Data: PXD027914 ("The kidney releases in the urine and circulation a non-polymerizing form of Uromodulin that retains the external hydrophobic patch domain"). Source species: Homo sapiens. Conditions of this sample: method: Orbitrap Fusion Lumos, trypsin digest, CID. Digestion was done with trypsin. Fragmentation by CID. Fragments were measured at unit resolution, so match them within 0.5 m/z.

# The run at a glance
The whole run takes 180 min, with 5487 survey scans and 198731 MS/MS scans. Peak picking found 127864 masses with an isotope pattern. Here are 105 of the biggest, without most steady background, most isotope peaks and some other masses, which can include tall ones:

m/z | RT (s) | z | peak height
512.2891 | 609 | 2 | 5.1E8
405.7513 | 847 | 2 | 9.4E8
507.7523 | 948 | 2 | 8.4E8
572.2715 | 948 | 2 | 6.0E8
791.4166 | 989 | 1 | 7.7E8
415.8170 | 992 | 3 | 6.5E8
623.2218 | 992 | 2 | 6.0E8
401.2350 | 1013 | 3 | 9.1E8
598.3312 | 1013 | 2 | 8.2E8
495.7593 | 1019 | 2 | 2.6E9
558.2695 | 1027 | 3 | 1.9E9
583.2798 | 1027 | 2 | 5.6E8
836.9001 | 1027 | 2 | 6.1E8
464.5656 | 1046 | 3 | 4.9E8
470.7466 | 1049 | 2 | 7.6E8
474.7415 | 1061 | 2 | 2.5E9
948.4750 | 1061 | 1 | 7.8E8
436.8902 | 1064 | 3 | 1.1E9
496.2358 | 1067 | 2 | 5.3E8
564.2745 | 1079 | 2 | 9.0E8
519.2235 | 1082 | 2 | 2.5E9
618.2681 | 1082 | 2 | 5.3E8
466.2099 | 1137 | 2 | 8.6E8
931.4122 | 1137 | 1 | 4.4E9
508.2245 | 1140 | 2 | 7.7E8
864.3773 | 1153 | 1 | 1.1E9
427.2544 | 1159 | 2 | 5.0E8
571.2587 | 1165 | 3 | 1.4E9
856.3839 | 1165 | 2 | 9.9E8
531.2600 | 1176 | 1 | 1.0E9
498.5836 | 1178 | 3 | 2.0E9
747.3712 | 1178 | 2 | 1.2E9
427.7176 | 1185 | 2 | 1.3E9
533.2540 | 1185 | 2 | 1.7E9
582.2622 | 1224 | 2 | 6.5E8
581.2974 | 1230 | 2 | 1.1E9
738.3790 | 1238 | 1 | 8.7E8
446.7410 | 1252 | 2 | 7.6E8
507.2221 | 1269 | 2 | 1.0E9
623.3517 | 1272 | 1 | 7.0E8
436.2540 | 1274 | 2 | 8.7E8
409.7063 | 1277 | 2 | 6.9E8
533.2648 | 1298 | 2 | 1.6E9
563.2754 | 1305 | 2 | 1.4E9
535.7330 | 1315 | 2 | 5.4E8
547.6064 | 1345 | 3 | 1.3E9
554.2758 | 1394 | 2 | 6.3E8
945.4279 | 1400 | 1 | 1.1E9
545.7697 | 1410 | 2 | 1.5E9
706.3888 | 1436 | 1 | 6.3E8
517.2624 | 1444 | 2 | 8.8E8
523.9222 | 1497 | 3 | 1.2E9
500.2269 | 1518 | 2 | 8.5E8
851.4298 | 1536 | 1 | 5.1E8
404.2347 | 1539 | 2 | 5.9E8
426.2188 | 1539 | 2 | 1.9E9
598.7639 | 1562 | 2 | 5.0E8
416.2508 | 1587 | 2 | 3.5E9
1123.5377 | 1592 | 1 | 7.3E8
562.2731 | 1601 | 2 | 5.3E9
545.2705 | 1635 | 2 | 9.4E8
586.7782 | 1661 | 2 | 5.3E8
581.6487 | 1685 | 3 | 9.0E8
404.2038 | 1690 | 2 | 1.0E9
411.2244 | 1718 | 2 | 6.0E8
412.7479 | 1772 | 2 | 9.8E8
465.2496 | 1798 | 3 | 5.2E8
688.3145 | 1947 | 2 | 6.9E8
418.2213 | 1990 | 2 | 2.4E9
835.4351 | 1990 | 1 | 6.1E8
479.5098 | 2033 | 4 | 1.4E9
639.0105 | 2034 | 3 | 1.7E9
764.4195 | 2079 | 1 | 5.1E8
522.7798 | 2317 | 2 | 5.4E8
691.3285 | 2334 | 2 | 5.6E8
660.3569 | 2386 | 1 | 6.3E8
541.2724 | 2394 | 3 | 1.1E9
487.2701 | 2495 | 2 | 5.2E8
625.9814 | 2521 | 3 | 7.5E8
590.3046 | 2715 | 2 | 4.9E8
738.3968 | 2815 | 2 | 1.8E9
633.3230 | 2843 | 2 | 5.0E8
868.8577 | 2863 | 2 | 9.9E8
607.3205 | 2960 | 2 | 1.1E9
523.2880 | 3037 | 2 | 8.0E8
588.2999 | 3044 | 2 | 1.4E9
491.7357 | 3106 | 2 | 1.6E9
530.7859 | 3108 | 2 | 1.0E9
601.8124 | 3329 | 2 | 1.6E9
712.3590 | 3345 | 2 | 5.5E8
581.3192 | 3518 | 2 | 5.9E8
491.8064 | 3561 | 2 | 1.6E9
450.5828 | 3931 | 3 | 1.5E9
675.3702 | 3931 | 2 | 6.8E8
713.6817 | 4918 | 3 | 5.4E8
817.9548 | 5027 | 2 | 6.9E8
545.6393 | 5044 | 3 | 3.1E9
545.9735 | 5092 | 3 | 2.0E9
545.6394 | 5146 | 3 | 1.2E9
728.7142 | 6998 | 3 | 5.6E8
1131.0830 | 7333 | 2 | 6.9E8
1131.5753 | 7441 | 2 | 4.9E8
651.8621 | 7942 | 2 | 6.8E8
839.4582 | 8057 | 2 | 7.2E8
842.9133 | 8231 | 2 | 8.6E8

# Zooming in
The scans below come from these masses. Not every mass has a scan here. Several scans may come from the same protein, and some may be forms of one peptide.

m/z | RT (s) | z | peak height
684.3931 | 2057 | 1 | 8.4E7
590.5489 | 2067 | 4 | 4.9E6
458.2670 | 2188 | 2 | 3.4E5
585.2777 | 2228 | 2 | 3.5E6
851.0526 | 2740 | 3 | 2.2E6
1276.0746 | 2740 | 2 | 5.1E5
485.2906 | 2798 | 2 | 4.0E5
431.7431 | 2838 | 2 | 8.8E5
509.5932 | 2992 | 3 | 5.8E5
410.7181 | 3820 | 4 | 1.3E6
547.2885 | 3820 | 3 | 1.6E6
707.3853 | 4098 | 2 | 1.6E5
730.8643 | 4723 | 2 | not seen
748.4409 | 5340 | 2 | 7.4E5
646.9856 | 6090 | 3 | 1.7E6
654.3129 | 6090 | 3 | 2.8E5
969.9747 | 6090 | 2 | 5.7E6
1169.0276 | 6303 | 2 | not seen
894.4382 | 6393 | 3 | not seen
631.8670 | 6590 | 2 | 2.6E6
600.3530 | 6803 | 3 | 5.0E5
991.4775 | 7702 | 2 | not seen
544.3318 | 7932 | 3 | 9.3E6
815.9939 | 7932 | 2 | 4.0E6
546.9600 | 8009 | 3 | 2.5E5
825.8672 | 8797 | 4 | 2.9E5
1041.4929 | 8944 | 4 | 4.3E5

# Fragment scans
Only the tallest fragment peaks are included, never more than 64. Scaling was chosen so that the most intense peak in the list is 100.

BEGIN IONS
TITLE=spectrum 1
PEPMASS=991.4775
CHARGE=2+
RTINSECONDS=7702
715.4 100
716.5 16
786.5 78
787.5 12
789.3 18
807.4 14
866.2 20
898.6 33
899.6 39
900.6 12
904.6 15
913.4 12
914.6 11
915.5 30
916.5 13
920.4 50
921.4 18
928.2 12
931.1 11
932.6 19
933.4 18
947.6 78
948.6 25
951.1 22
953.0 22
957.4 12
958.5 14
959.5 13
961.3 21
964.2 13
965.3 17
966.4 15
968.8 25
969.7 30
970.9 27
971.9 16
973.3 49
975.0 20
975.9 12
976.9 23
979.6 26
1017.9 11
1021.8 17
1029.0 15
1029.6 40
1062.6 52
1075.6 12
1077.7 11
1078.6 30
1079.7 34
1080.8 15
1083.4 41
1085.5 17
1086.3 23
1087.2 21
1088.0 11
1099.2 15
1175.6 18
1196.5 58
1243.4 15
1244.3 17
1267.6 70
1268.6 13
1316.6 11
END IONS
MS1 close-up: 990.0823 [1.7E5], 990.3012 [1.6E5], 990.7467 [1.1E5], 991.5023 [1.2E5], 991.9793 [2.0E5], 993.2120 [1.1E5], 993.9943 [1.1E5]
Peptide call: (carb)-GC(cam)GEQTMIYLAPTLAASR
Confidence: 0.40
Runners-up: something unlisted 0.60
Interpreted peaks: y7 715.4, y7 isotope 716.5, y8 786.5, y8 isotope 787.5, b7-H2O 789.3, b7 807.4, y9 899.6, y9 isotope 900.6, b8 920.4, b8 isotope 921.4, y10 1062.6, b9 1083.4, y11 1175.6, b10 1196.5, b11 1267.6, b11 isotope 1268.6

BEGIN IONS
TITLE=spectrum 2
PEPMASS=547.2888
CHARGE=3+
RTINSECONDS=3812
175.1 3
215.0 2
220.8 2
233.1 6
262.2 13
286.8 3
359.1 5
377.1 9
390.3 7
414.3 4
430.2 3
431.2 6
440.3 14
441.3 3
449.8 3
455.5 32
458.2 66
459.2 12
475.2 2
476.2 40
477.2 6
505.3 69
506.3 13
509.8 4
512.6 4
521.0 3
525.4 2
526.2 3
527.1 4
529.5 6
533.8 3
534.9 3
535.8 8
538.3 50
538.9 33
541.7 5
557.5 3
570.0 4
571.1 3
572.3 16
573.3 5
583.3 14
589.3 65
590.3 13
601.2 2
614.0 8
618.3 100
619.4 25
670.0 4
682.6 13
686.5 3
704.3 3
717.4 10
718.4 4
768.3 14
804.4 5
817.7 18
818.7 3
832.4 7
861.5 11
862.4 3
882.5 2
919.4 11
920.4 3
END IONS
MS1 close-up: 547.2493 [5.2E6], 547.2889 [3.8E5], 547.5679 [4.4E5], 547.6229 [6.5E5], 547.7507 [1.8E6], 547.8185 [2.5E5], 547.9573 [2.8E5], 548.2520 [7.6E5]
Peptide call: LYHLIQNWPHYR
Confidence: 0.99
Interpreted peaks: y1 175.1, b3 414.3, y10 3+ 455.5, y3-NH3 458.2, y3-NH3 isotope 459.2, y3 475.2, b8 2+ 534.9, y8 2+ 557.5, y4 572.3, y4 isotope 573.3, b9 2+ 583.3, y9 2+ 614.0, y10 2+ 682.6, b6 768.3, b7 882.5

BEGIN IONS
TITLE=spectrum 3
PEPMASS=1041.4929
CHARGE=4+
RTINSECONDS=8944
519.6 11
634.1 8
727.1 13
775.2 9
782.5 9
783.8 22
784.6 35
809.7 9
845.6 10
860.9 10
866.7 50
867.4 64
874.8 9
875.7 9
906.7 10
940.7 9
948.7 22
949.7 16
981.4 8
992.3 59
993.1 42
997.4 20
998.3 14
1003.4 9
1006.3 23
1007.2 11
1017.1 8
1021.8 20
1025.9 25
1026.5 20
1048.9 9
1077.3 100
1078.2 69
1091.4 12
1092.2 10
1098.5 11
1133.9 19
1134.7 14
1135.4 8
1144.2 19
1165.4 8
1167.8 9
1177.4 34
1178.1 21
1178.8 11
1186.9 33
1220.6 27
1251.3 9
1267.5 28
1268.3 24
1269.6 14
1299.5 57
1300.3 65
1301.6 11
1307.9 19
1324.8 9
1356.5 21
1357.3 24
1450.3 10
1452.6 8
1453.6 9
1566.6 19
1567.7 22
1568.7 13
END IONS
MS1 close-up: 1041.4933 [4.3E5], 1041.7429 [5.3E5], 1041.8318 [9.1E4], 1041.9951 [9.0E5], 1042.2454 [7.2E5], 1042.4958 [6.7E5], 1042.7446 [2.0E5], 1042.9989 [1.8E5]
Peptide call: GWNFTGAHSGHLWNPM(ox)SIGISFMGN(deam)YMDRVPTPQAIR
Confidence: 0.30
Runners-up: GWN(deam)FTGAHSGHLWNPM(ox)SIGISFMGNYMDRVPTPQAIR 0.30; GWNFTGAHSGHLWN(deam)PM(ox)SIGISFMGNYMDRVPTPQAIR 0.10; GWNFTGAHSGHLWNPM(ox)SIGISFMGNYMDRVPTPQ(deam)AIR 0.10; something unlisted 0.20
Positional isomers that this scan does not fully resolve.
Interpreted peaks, taking the likeliest candidate: y9 2+ 519.6, y7 782.5, y15 2+ 875.7, b25 3+ 906.7, y18 2+ 1048.9, y19 2+ 1077.3, y29 3+ 1098.5, b21 2+ or y20 2+ 1133.9, y30 3+ 1144.2, y31 3+ 1167.8, y21 2+ 1177.4, y32 3+ 1186.9, y22 2+ 1251.3, y23 2+ 1299.5

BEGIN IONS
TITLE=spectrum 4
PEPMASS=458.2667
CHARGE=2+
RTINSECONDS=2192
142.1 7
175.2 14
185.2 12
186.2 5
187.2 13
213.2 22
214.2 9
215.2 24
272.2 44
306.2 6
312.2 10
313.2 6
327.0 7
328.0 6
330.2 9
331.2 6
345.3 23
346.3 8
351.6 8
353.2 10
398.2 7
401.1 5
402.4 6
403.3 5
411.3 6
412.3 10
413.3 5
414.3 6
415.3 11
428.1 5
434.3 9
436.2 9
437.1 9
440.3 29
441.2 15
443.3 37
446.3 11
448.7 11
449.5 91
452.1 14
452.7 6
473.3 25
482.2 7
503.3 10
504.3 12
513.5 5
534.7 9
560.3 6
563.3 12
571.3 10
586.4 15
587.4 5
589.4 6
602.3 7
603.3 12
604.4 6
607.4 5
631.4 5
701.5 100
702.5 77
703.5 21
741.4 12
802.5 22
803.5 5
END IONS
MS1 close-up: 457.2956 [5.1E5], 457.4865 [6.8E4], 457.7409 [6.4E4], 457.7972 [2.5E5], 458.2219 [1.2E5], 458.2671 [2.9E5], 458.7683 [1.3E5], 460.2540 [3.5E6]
Peptide call: ITDLQGLR
Confidence: 0.99
Interpreted peaks: y1 175.2, a2 187.2, b2 215.2, b3-H2O 312.2, b3 330.2, y3 345.3, a4 415.3, b4 443.3, parent-H2O 2+ 449.5, y4 473.3, b5 571.3, y5 586.4, y5 isotope 587.4, y6 701.5, b7 741.4, y7 802.5, y7 isotope 803.5

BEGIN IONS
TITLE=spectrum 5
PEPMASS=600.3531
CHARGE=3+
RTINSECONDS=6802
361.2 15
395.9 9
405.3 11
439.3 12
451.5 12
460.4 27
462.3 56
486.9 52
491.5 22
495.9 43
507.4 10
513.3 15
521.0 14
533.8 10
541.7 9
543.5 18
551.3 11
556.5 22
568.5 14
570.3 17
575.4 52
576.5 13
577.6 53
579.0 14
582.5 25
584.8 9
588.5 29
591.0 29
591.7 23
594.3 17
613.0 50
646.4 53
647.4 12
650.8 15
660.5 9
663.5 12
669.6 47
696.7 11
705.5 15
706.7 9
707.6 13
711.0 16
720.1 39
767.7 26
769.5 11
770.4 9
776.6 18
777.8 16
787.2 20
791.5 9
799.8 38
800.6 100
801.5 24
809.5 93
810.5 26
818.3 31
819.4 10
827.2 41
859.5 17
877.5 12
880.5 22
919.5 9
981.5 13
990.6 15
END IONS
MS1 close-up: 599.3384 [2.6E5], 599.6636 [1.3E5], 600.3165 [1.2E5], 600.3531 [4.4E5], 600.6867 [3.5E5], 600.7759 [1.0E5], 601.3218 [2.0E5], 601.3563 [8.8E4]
Peptide call: LLGAHAAAITAYALTLTK
Confidence: 0.99
Interpreted peaks: y3 361.2, b10 2+ 460.4, y4 462.3, b11-H2O 2+ 486.9, y9 2+ 491.5, b11 2+ 495.9, y5 575.4, y5 isotope 576.5, b12 2+ 577.6, b13 2+ 613.0, y6 646.4, y6 isotope 647.4, b14 2+ 669.6, b8 705.5, b8 isotope 706.7, b15 2+ 720.1, b16 2+ 776.6, y16 2+ 787.2, y7-H2O 791.5, y7 809.5, y7 isotope 810.5, b17 2+ 827.2, y8 880.5, b10 919.5, y9 981.5, b11 990.6

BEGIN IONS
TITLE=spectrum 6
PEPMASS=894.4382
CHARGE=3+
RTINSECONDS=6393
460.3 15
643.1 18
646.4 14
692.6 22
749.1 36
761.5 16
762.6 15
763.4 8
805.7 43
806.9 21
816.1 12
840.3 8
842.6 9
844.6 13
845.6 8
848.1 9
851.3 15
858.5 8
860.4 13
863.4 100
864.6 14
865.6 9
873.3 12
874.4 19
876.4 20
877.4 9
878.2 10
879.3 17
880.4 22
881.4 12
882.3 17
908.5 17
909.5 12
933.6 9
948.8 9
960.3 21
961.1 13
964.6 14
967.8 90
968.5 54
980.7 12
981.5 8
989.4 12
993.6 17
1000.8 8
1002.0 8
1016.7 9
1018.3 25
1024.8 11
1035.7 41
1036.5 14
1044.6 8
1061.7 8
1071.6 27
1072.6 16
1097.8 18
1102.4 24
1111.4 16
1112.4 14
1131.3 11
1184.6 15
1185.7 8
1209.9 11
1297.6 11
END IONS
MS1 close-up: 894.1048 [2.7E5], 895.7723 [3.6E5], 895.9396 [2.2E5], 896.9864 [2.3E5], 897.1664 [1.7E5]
Peptide call: YVSHFETEGPHVLLYFDSVPTSR with an M+1 precursor
Confidence: 0.30
Runners-up: something unlisted 0.70
Interpreted peaks: y4 460.3, b11 2+ 643.1, y6 646.4, b12 2+ 692.6, b13 2+ 749.1, y7 761.5, b14 2+ 805.7, y14 2+ 816.1, y15 2+ 844.6, y8 908.5, y8 isotope 909.5, b8 993.6, b17 2+ 1018.3, b18 2+ 1061.7, y9 1071.6, y9 isotope 1072.6, y19 2+ 1097.8, b19 2+ 1111.4, y10 1184.6, y10 isotope 1185.7, y21 2+ 1209.9, y11 1297.6

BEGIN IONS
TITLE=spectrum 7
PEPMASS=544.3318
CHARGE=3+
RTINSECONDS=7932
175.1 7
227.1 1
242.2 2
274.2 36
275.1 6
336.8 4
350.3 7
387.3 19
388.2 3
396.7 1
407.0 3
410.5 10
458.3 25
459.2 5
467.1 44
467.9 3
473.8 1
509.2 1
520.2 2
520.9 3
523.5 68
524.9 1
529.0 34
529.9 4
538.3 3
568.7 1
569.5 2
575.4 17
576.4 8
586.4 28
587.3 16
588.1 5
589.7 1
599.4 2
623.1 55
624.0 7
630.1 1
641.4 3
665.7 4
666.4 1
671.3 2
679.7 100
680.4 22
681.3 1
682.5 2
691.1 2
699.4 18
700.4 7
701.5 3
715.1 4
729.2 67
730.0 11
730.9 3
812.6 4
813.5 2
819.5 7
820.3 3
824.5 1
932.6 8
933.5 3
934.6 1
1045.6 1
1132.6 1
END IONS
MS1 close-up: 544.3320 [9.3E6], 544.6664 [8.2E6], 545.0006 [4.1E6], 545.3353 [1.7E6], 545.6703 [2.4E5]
Peptide call: HLVPGAPFLLQALVR
Confidence: 0.99
Interpreted peaks: y1 175.1, y2 274.2, b7 2+ 336.8, b3 350.3, y3 387.3, y3 isotope 388.2, y7 2+ 407.0, b8 2+ 410.5, y4 458.3, y4 isotope 459.2, b9 2+ 467.1, b10 2+ 523.5, y9 2+ 529.0, b6 575.4, b6 isotope 576.4, y5 586.4, b12 2+ 623.1, y12 2+ 641.4, b13 2+ 679.7, y6 699.4, y6 isotope 700.4, b14 2+ 729.2, y7 812.6, y7 isotope 813.5, b8 819.5, b8 isotope 820.3, b9 932.6, b9 isotope 933.5, b10 1045.6

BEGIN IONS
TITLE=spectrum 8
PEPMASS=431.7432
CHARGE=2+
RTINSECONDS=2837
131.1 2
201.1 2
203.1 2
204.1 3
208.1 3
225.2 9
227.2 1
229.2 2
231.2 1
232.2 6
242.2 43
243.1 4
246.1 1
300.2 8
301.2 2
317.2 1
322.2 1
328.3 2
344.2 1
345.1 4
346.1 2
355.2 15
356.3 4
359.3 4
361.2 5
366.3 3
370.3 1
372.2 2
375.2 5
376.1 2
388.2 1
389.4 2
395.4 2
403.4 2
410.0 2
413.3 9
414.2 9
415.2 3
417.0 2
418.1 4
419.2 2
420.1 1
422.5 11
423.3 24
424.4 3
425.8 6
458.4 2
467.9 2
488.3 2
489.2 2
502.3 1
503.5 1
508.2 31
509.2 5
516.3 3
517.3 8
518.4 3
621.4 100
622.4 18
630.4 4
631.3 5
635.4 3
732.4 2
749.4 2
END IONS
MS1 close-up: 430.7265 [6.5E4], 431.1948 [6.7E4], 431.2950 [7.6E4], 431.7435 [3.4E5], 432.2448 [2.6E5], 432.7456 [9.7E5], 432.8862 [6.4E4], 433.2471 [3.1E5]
Peptide call: LQLFEGR
Confidence: 0.99
Interpreted peaks: b2-NH3 225.2, y2 232.2, b2 242.2, b3 355.2, b3 isotope 356.3, y3 361.2, y6 2+ 375.2, parent-H2O 2+ 422.5, y4 508.2, y4 isotope 509.2, y5 621.4, y5 isotope 622.4, b5 631.3, y6-NH3 732.4

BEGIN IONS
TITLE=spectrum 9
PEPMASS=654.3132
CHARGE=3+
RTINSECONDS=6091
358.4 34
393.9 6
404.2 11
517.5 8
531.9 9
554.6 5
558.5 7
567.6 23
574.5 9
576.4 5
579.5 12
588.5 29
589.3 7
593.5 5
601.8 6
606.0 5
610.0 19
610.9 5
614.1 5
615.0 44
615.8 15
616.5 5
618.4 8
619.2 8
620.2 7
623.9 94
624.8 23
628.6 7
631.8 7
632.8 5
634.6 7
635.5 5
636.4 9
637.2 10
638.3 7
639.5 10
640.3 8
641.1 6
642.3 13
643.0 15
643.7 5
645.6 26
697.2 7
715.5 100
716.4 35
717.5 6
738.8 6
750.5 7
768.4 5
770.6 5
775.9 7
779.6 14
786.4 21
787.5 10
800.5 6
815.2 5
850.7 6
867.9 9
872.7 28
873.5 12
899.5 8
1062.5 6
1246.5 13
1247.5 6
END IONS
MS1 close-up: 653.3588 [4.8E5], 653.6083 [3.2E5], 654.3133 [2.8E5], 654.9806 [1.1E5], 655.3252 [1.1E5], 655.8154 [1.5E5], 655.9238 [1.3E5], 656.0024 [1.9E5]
Peptide call: GC(cam)GEQTMIYLAPTLAASR, carrying a sodium ion in place of a proton (+21.982 Da) at an undetermined site
Confidence: 0.90
Interpreted peaks: y7 2+ 358.4, y4 404.2, y5 517.5, y10 2+ or b9 2+ 531.9, b10-H2O 2+ or y11-H2O 2+ 579.5, y11 2+ or b10 2+ 588.5, b11-H2O 2+ 615.0, y6 618.4, b11 2+ 623.9, b6-H2O 637.2, y7 715.5, y7 isotope 716.4, b14 2+ 779.6, y8 786.4, y8 isotope 787.5, y16 2+ 872.7, y9 899.5, b11 1246.5, b11 isotope 1247.5

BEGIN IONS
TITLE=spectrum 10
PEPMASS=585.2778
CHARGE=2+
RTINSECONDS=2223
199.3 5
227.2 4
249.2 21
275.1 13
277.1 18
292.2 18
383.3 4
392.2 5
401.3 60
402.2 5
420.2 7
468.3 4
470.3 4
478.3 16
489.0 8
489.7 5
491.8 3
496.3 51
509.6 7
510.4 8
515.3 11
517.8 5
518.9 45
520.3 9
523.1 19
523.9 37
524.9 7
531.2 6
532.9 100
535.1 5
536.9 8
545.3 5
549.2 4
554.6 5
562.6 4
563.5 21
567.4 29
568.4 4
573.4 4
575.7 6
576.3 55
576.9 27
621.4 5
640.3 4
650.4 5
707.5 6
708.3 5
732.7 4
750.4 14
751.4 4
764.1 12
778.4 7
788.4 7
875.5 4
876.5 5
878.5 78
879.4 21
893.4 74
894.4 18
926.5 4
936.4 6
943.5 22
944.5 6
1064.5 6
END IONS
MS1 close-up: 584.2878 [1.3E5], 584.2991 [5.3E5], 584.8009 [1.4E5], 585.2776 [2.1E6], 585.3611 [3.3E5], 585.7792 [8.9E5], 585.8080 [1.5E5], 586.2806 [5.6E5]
Peptide call: YLDKTEQWS
Confidence: 0.99
Interpreted peaks: a2 249.2, y2-NH3 275.1, b2 277.1, y2 292.2, b3 392.2, y3 420.2, b4 520.3, y4-H2O 531.2, b8 2+ 532.9, y4 549.2, parent-H2O 2+ 576.3, b5 621.4, y5 650.4, b6 750.4, b6 isotope 751.4, y6 778.4, y7-H2O 875.5, y7-NH3 876.5, b7 878.5, b7 isotope 879.4, y7 893.4, y7 isotope 894.4, b8 1064.5

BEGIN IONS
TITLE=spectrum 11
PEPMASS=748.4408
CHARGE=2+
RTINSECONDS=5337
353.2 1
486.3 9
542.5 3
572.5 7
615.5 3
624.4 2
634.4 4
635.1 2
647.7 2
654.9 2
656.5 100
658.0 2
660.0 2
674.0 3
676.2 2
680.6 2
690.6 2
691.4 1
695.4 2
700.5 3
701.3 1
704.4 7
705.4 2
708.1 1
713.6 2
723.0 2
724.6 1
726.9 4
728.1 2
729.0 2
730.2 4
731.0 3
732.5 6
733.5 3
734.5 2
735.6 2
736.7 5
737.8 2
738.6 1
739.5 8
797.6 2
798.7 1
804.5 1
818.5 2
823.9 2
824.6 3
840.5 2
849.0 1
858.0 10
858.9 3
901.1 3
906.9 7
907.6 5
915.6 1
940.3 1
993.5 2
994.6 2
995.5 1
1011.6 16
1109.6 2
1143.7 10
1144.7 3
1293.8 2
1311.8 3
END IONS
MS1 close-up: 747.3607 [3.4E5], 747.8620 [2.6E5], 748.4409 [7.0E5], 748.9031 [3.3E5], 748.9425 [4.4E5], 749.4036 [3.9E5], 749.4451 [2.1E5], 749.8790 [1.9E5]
Peptide call: unassigned

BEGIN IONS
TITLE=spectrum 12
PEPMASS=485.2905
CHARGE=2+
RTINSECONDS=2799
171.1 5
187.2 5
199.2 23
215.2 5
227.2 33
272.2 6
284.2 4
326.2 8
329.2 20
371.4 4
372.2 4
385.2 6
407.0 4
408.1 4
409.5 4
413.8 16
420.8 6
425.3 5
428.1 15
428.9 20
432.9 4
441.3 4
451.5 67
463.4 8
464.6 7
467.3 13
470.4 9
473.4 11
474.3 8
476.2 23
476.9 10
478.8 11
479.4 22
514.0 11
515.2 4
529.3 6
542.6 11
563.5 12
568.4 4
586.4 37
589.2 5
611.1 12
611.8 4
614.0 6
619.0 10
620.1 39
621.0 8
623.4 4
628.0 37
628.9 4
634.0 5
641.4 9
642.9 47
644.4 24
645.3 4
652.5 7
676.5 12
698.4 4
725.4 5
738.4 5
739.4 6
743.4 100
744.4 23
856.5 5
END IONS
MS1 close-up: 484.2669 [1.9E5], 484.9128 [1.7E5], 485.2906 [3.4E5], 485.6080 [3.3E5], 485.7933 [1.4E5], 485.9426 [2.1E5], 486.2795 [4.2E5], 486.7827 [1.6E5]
Peptide call: LLVDTVGPR
Confidence: 0.99
Interpreted peaks: a2 199.2, b2 227.2, y2 272.2, b3 326.2, y3 329.2, y7 2+ 372.2, y8 2+ 428.9, b4 441.3, parent-H2O 2+ 476.2, y5 529.3, b6-H2O 623.4, b6 641.4, y6 644.4, y6 isotope 645.3, b7 698.4, y7-H2O 725.4, y7 743.4, y7 isotope 744.4, y8 856.5

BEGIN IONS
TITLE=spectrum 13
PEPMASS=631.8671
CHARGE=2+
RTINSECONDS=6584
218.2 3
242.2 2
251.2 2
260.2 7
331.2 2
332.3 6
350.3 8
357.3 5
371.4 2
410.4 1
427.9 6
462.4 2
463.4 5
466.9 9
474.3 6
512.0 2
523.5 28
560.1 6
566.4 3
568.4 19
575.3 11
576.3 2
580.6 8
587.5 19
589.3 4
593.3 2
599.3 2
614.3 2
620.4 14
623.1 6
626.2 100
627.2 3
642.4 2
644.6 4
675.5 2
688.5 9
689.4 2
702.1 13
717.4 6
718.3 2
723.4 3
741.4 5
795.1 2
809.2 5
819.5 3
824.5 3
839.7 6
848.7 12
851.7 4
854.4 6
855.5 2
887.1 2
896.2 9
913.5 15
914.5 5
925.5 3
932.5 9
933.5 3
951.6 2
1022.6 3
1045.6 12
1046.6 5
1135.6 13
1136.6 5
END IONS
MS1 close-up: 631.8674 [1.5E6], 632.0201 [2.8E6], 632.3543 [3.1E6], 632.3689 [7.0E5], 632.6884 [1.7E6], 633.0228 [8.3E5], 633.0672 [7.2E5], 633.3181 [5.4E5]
Against scan 7, the neutral mass is about 368.25 Da lighter. The peaks in common include that scan's b3, b6, b8, b9, b9 2+, b10 and b10 2+. Shifted by that mass: that scan's y5 to 218.2 (y2 here), y6 to 331.2 (y3 here).
Peptide call: HLVPGAPFLLQA
Confidence: 0.99
Interpreted peaks: y2 218.2, b2 251.2, y3 331.2, b3-H2O 332.3, b3 350.3, b9 2+ 466.9, b10 2+ 523.5, b6 575.3, b6 isotope 576.3, b11 2+ 587.5, parent-H2O 2+ 623.1, y6 688.5, y6 isotope 689.4, y7-H2O 741.4, b8 819.5, y9 913.5, b9 932.5, b9 isotope 933.5, b10 1045.6, b10 isotope 1046.6

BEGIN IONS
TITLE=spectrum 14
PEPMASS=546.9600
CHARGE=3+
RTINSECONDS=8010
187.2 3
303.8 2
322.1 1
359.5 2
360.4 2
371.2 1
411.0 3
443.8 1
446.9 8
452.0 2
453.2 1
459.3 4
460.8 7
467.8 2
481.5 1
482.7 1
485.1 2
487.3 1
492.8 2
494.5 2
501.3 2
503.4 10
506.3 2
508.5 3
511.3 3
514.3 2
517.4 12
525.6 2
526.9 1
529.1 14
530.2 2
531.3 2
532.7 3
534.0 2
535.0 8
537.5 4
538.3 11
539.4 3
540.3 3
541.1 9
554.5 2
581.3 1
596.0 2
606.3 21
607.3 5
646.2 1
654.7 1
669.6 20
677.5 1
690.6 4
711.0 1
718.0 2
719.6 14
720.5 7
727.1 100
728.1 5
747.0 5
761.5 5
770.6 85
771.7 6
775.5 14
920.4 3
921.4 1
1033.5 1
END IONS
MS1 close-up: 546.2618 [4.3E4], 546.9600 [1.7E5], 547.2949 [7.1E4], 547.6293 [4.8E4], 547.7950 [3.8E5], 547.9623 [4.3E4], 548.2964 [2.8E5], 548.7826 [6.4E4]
Peptide call: VSDFREWIFQAIK
Confidence: 0.99
Interpreted peaks: b2 187.2, y6 2+ 360.4, y10 3+ 446.9, y4 459.3, b7 2+ 460.8, y11 3+ 485.1, b8 2+ 517.4, parent-H2O 3+ 541.1, y5 606.3, y5 isotope 607.3, y10 2+ 669.6, b11 2+ 690.6, y6 719.6, y6 isotope 720.5, y11 2+ 727.1, b12 2+ 747.0, y12-H2O 2+ 761.5, y12 2+ 770.6, b7 920.4, b7 isotope 921.4

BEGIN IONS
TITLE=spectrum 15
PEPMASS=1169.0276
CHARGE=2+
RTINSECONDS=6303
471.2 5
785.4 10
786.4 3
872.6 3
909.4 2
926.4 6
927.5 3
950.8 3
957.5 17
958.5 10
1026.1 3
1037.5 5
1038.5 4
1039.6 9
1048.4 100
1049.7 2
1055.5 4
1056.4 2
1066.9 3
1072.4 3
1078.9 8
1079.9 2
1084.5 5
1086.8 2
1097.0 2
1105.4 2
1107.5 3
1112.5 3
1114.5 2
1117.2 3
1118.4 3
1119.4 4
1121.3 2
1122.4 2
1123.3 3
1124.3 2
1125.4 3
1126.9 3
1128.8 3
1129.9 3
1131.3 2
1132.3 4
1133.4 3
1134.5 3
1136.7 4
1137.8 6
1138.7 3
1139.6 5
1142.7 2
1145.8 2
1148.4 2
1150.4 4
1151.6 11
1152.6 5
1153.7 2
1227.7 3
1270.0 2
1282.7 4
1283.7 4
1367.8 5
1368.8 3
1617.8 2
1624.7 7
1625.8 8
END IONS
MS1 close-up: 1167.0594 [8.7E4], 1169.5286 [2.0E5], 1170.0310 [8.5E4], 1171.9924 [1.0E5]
Peptide call: EIPGNSDPNMIPDGDFNSYVR
Confidence: 0.90
Interpreted peaks: y6 785.4, y6 isotope 786.4, y8 957.5, y8 isotope 958.5, b10-H2O 1037.5, y19 2+ 1048.4, y9 1072.4, y10-H2O or b11-NH3 1151.6, y11 1282.7, y11 isotope 1283.7, y14 1624.7, y14 isotope 1625.8

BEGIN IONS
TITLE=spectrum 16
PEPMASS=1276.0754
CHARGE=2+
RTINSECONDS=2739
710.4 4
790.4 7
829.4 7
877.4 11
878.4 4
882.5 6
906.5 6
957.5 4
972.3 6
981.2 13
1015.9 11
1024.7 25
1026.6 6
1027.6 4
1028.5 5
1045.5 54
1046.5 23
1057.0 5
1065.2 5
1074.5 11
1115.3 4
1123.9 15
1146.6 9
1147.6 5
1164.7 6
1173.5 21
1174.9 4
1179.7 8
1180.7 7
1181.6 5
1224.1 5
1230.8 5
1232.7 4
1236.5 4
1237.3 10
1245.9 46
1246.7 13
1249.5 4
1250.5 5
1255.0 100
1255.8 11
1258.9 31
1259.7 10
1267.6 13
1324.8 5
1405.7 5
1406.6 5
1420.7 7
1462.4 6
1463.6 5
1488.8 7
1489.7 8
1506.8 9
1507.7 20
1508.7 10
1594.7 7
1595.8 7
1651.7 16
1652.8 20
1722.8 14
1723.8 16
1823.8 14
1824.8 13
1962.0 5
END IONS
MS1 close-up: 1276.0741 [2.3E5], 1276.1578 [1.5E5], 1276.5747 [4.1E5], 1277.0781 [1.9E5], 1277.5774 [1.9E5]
Peptide call: (carb)-YVVVSHTAGSSC(cam)NTPASC(cam)QQQAR
Confidence: 0.85
Runners-up: something unlisted 0.15
Interpreted peaks: b6-H2O 710.4, y6 790.4, b7 829.4, y7 877.4, y7 isotope 878.4, b8-H2O 882.5, b9 957.5, y18 2+ 981.2, y19 2+ 1024.7, b10-H2O 1026.6, y9-NH3 1028.5, y9 1045.5, y9 isotope 1046.5, y21 2+ 1123.9, y10 1146.6, y10 isotope 1147.6, y22 2+ 1173.5, b13 1405.7, b13 isotope 1406.6, y12 1420.7, b14-H2O 1488.8, b14 1506.8, y13 1507.7, y13 isotope 1508.7, y14 1594.7, y14 isotope 1595.8, y15 1651.7, y15 isotope 1652.8, y16 1722.8, y16 isotope 1723.8, y17 1823.8, y17 isotope 1824.8

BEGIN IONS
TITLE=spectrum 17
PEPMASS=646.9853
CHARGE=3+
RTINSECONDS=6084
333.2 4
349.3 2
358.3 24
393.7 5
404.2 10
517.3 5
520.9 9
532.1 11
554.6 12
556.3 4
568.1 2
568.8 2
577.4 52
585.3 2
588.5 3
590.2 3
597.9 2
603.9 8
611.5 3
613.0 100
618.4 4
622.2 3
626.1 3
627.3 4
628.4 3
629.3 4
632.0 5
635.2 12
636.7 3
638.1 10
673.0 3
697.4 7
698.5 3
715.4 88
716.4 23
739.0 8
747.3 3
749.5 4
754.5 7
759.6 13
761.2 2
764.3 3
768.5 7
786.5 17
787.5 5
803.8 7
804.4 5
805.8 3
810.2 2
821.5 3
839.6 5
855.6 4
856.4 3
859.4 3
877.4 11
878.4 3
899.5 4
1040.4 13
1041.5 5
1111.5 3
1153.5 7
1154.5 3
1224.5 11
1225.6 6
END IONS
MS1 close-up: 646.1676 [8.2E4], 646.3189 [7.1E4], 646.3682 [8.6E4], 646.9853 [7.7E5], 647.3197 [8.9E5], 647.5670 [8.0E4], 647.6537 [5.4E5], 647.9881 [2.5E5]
Compared with scan 9, this peptide measures about 21.98 Da lighter. Shared peaks include scan 9's y4, y5, y6, y7, y7 2+, y8 and y9. Shifted by that mass, divided by the ion's charge: that scan's b11 to 1224.5, b11 2+ to 613.0.
Peptide call: GC(cam)GEQTMIYLAPTLAASR
Confidence: 0.99
Interpreted peaks: y3 333.2, y7 2+ 358.3, y8 2+ 393.7, y4 404.2, y5 517.3, b9 2+ 520.9, y10 2+ or b5 532.1, b10 2+ 577.4, y11 2+ 588.5, b11-H2O 2+ 603.9, b11 2+ 613.0, y6 618.4, y7-H2O 697.4, y7 715.4, y7 isotope 716.4, b14-H2O 2+ or y14-H2O 2+ 759.6, b7 764.3, y8 786.5, y8 isotope 787.5, b8-H2O 859.4, b8 877.4, b8 isotope 878.4, y9 899.5, b9 1040.4, b9 isotope 1041.5, b10 1153.5, b10 isotope 1154.5, b11 1224.5, b11 isotope 1225.6

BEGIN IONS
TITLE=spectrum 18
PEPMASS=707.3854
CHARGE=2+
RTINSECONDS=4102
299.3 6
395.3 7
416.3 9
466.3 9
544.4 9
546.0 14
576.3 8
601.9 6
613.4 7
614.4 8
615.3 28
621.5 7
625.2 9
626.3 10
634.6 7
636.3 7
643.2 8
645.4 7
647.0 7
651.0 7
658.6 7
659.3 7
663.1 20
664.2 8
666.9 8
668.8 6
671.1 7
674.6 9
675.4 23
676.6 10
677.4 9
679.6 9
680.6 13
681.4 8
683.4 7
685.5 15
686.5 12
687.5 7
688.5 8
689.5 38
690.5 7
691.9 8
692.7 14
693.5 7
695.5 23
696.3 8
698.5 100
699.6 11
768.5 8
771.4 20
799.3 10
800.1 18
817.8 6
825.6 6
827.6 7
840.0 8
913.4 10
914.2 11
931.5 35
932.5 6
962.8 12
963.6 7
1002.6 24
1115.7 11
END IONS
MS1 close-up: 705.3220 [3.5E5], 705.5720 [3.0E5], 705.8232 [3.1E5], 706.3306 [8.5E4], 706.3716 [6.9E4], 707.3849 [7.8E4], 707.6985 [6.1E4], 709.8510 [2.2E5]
Peptide call: QGLLAC(cam)GVAQGALR
Confidence: 0.99
Interpreted peaks: b3 299.3, b4-NH3 395.3, y4 416.3, b5-NH3 or y9 2+ 466.3, y5 544.4, y6 615.3, b6-NH3 626.3, b7-NH3 683.4, parent-H2O 2+ 698.5, y8 771.4, y9 931.5, y9 isotope 932.5, y10 1002.6, y11 1115.7

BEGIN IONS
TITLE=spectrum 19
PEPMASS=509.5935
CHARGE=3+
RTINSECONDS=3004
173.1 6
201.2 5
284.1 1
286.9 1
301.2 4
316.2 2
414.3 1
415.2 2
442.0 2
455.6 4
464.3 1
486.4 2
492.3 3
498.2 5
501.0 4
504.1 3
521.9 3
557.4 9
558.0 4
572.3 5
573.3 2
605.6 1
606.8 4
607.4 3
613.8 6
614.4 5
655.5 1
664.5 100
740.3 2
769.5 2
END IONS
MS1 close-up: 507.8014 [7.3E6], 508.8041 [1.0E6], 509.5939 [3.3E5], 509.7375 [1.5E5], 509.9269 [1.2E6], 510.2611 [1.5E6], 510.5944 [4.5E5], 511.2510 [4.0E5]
Relative to scan 2, this peptide measures about 113.09 Da lighter. Shared peaks include that scan's y4, y8 2+, y9 2+ and y10 3+. Shifted by that mass: that scan's b3 to 301.2 (b2 here), b7 to 769.5 (b6 here).
Peptide call: YHLIQNWPHYR
Confidence: 0.99
Interpreted peaks: b2 301.2, y10 3+ 455.6, y7 2+ 501.0, y8 2+ 557.4, y4 572.3, y4 isotope 573.3, y9 2+ 613.8, b6 769.5

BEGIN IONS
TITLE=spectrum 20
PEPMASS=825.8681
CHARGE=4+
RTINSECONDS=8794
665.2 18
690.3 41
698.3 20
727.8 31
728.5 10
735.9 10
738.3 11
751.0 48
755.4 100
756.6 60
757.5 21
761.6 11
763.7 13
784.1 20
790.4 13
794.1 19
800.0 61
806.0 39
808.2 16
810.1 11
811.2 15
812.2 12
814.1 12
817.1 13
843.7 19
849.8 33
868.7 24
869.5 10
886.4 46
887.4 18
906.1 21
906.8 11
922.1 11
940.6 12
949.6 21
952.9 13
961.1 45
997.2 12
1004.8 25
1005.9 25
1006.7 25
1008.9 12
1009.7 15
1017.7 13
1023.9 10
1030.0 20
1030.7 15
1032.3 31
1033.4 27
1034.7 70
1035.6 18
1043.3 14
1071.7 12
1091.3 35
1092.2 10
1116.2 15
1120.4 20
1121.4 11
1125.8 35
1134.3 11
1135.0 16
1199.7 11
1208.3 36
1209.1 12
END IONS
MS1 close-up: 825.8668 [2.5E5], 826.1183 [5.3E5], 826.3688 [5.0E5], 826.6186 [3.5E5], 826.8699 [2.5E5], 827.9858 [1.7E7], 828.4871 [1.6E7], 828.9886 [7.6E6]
Peptide call: GWNFTGAHSGHLWN(deam)PM(ox)SIGISFMGNYMDR
Confidence: 0.40
Runners-up: GWN(deam)FTGAHSGHLWNPM(ox)SIGISFMGNYMDR 0.35; something unlisted 0.25
Positional isomers that this scan does not fully resolve.
Interpreted peaks, taking the likeliest candidate: b19 3+ 690.3, y5 698.3, b20 3+ 727.8, y6-NH3 738.3, y6 755.4, y6 isotope 756.6, b14 2+ 784.1, b22 3+ 806.0, y7 886.4, y7 isotope 887.4, b16 2+ 906.1, b17 2+ 949.6, b26 3+ 961.1, b18 2+ 1005.9, y8 1033.4, b19 2+ 1034.7, b20 2+ 1091.3, y9 1120.4, y9 isotope 1121.4, b22 2+ 1208.3

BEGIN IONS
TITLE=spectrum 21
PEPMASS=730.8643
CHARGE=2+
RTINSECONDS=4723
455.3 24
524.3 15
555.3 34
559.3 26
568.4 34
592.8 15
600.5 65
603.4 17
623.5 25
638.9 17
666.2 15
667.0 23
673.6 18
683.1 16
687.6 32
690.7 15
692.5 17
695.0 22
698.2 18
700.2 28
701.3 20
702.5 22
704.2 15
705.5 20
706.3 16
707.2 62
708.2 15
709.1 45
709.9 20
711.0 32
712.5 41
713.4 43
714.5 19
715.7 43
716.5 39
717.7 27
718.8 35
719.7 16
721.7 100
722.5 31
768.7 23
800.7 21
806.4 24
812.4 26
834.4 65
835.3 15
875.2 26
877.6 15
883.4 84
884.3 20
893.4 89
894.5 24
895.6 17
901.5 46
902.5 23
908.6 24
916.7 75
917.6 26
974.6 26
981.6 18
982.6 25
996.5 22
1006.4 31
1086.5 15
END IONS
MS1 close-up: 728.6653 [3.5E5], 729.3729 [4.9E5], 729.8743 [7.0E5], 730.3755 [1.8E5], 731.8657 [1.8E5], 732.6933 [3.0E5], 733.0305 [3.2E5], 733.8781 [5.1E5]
Peptide call: LLEVISVC(cam)DC(cam)PR
Confidence: 0.90
Interpreted peaks: b4 455.3, b5 568.4, y5 707.2, y5 isotope 708.2, parent-H2O 2+ 721.7, y6 806.4, y7 893.4, y7 isotope 894.5, y8 1006.4

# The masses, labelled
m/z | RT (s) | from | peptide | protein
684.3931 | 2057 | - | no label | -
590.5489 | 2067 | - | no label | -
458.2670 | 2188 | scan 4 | ITDLQGLR | C4A (or a close relative)
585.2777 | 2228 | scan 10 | YLDKTEQWS | C4A (or a close relative)
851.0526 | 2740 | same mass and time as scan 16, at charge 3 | (carb)-YVVVSHTAGSSC(cam)NTPASC(cam)QQQAR | PGLYRP1
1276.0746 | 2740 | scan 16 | (carb)-YVVVSHTAGSSC(cam)NTPASC(cam)QQQAR | PGLYRP1
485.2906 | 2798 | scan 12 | LLVDTVGPR | CPQ
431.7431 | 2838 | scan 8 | LQLFEGR | C4A (or a close relative)
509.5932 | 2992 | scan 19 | YHLIQNWPHYR | PGLYRP1
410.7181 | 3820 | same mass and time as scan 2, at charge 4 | LYHLIQNWPHYR | PGLYRP1
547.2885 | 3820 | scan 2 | LYHLIQNWPHYR | PGLYRP1
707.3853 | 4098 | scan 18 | QGLLAC(cam)GVAQGALR | PGLYRP1
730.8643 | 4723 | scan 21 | LLEVISVC(cam)DC(cam)PR | HPN
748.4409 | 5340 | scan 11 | no label | -
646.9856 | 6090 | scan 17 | GC(cam)GEQTMIYLAPTLAASR | C4A (or a close relative)
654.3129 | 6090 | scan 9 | GC(cam)GEQTMIYLAPTLAASR plus a sodium ion in place of a proton (+21.982 Da), site not determined | C4A (or a close relative)
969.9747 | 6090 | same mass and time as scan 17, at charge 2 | GC(cam)GEQTMIYLAPTLAASR | C4A (or a close relative)
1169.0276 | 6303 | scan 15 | EIPGNSDPNMIPDGDFNSYVR | C4A (or a close relative)
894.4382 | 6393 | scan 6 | YVSHFETEGPHVLLYFDSVPTSR with an M+1 precursor (only a guess) | C4A (or a close relative), if the peptide is right
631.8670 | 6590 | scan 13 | HLVPGAPFLLQA | C4A (or a close relative)
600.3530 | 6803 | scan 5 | LLGAHAAAITAYALTLTK | C4A (or a close relative)
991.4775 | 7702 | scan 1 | (carb)-GC(cam)GEQTMIYLAPTLAASR (only a guess) | C4A (or a close relative), if the peptide is right
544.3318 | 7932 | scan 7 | HLVPGAPFLLQALVR | C4A (or a close relative)
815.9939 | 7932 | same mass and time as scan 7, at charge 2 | HLVPGAPFLLQALVR | C4A (or a close relative)
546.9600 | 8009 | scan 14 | VSDFREWIFQAIK | HPN
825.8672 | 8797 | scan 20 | GWNFTGAHSGHLWN(deam)PM(ox)SIGISFMGNYMDR (only a guess) | PGLYRP1, if the peptide is right
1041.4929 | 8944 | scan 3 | GWNFTGAHSGHLWNPM(ox)SIGISFMGN(deam)YMDRVPTPQAIR (only a guess) | PGLYRP1, if the peptide is right

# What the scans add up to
- Scans 2, 16, 18 and 19: 4 peptides of Peptidoglycan recognition protein 1 (PGLYRP1, O75594). These scans cover residues 56-78, 149-162 and 183-194 of its 196 residues. Scans 3 and 20 may belong here too.
- Scans 4, 5, 7, 8, 9, 10, 13, 15 and 17: 8 peptides of Complement C4-A (C4A, P0C0L4). These scans cover residues 330-337, 377-391, 959-979, 1009-1035, 1187-1204 and 1441-1447 of its 1744 residues. Each could also come from a close relative. Scans 1 and 6 may belong here too.
- Scans 14 and 21: 2 peptides of Serine protease hepsin (HPN, P05981). These scans cover residues 131-142 and 393-405 of its 417 residues.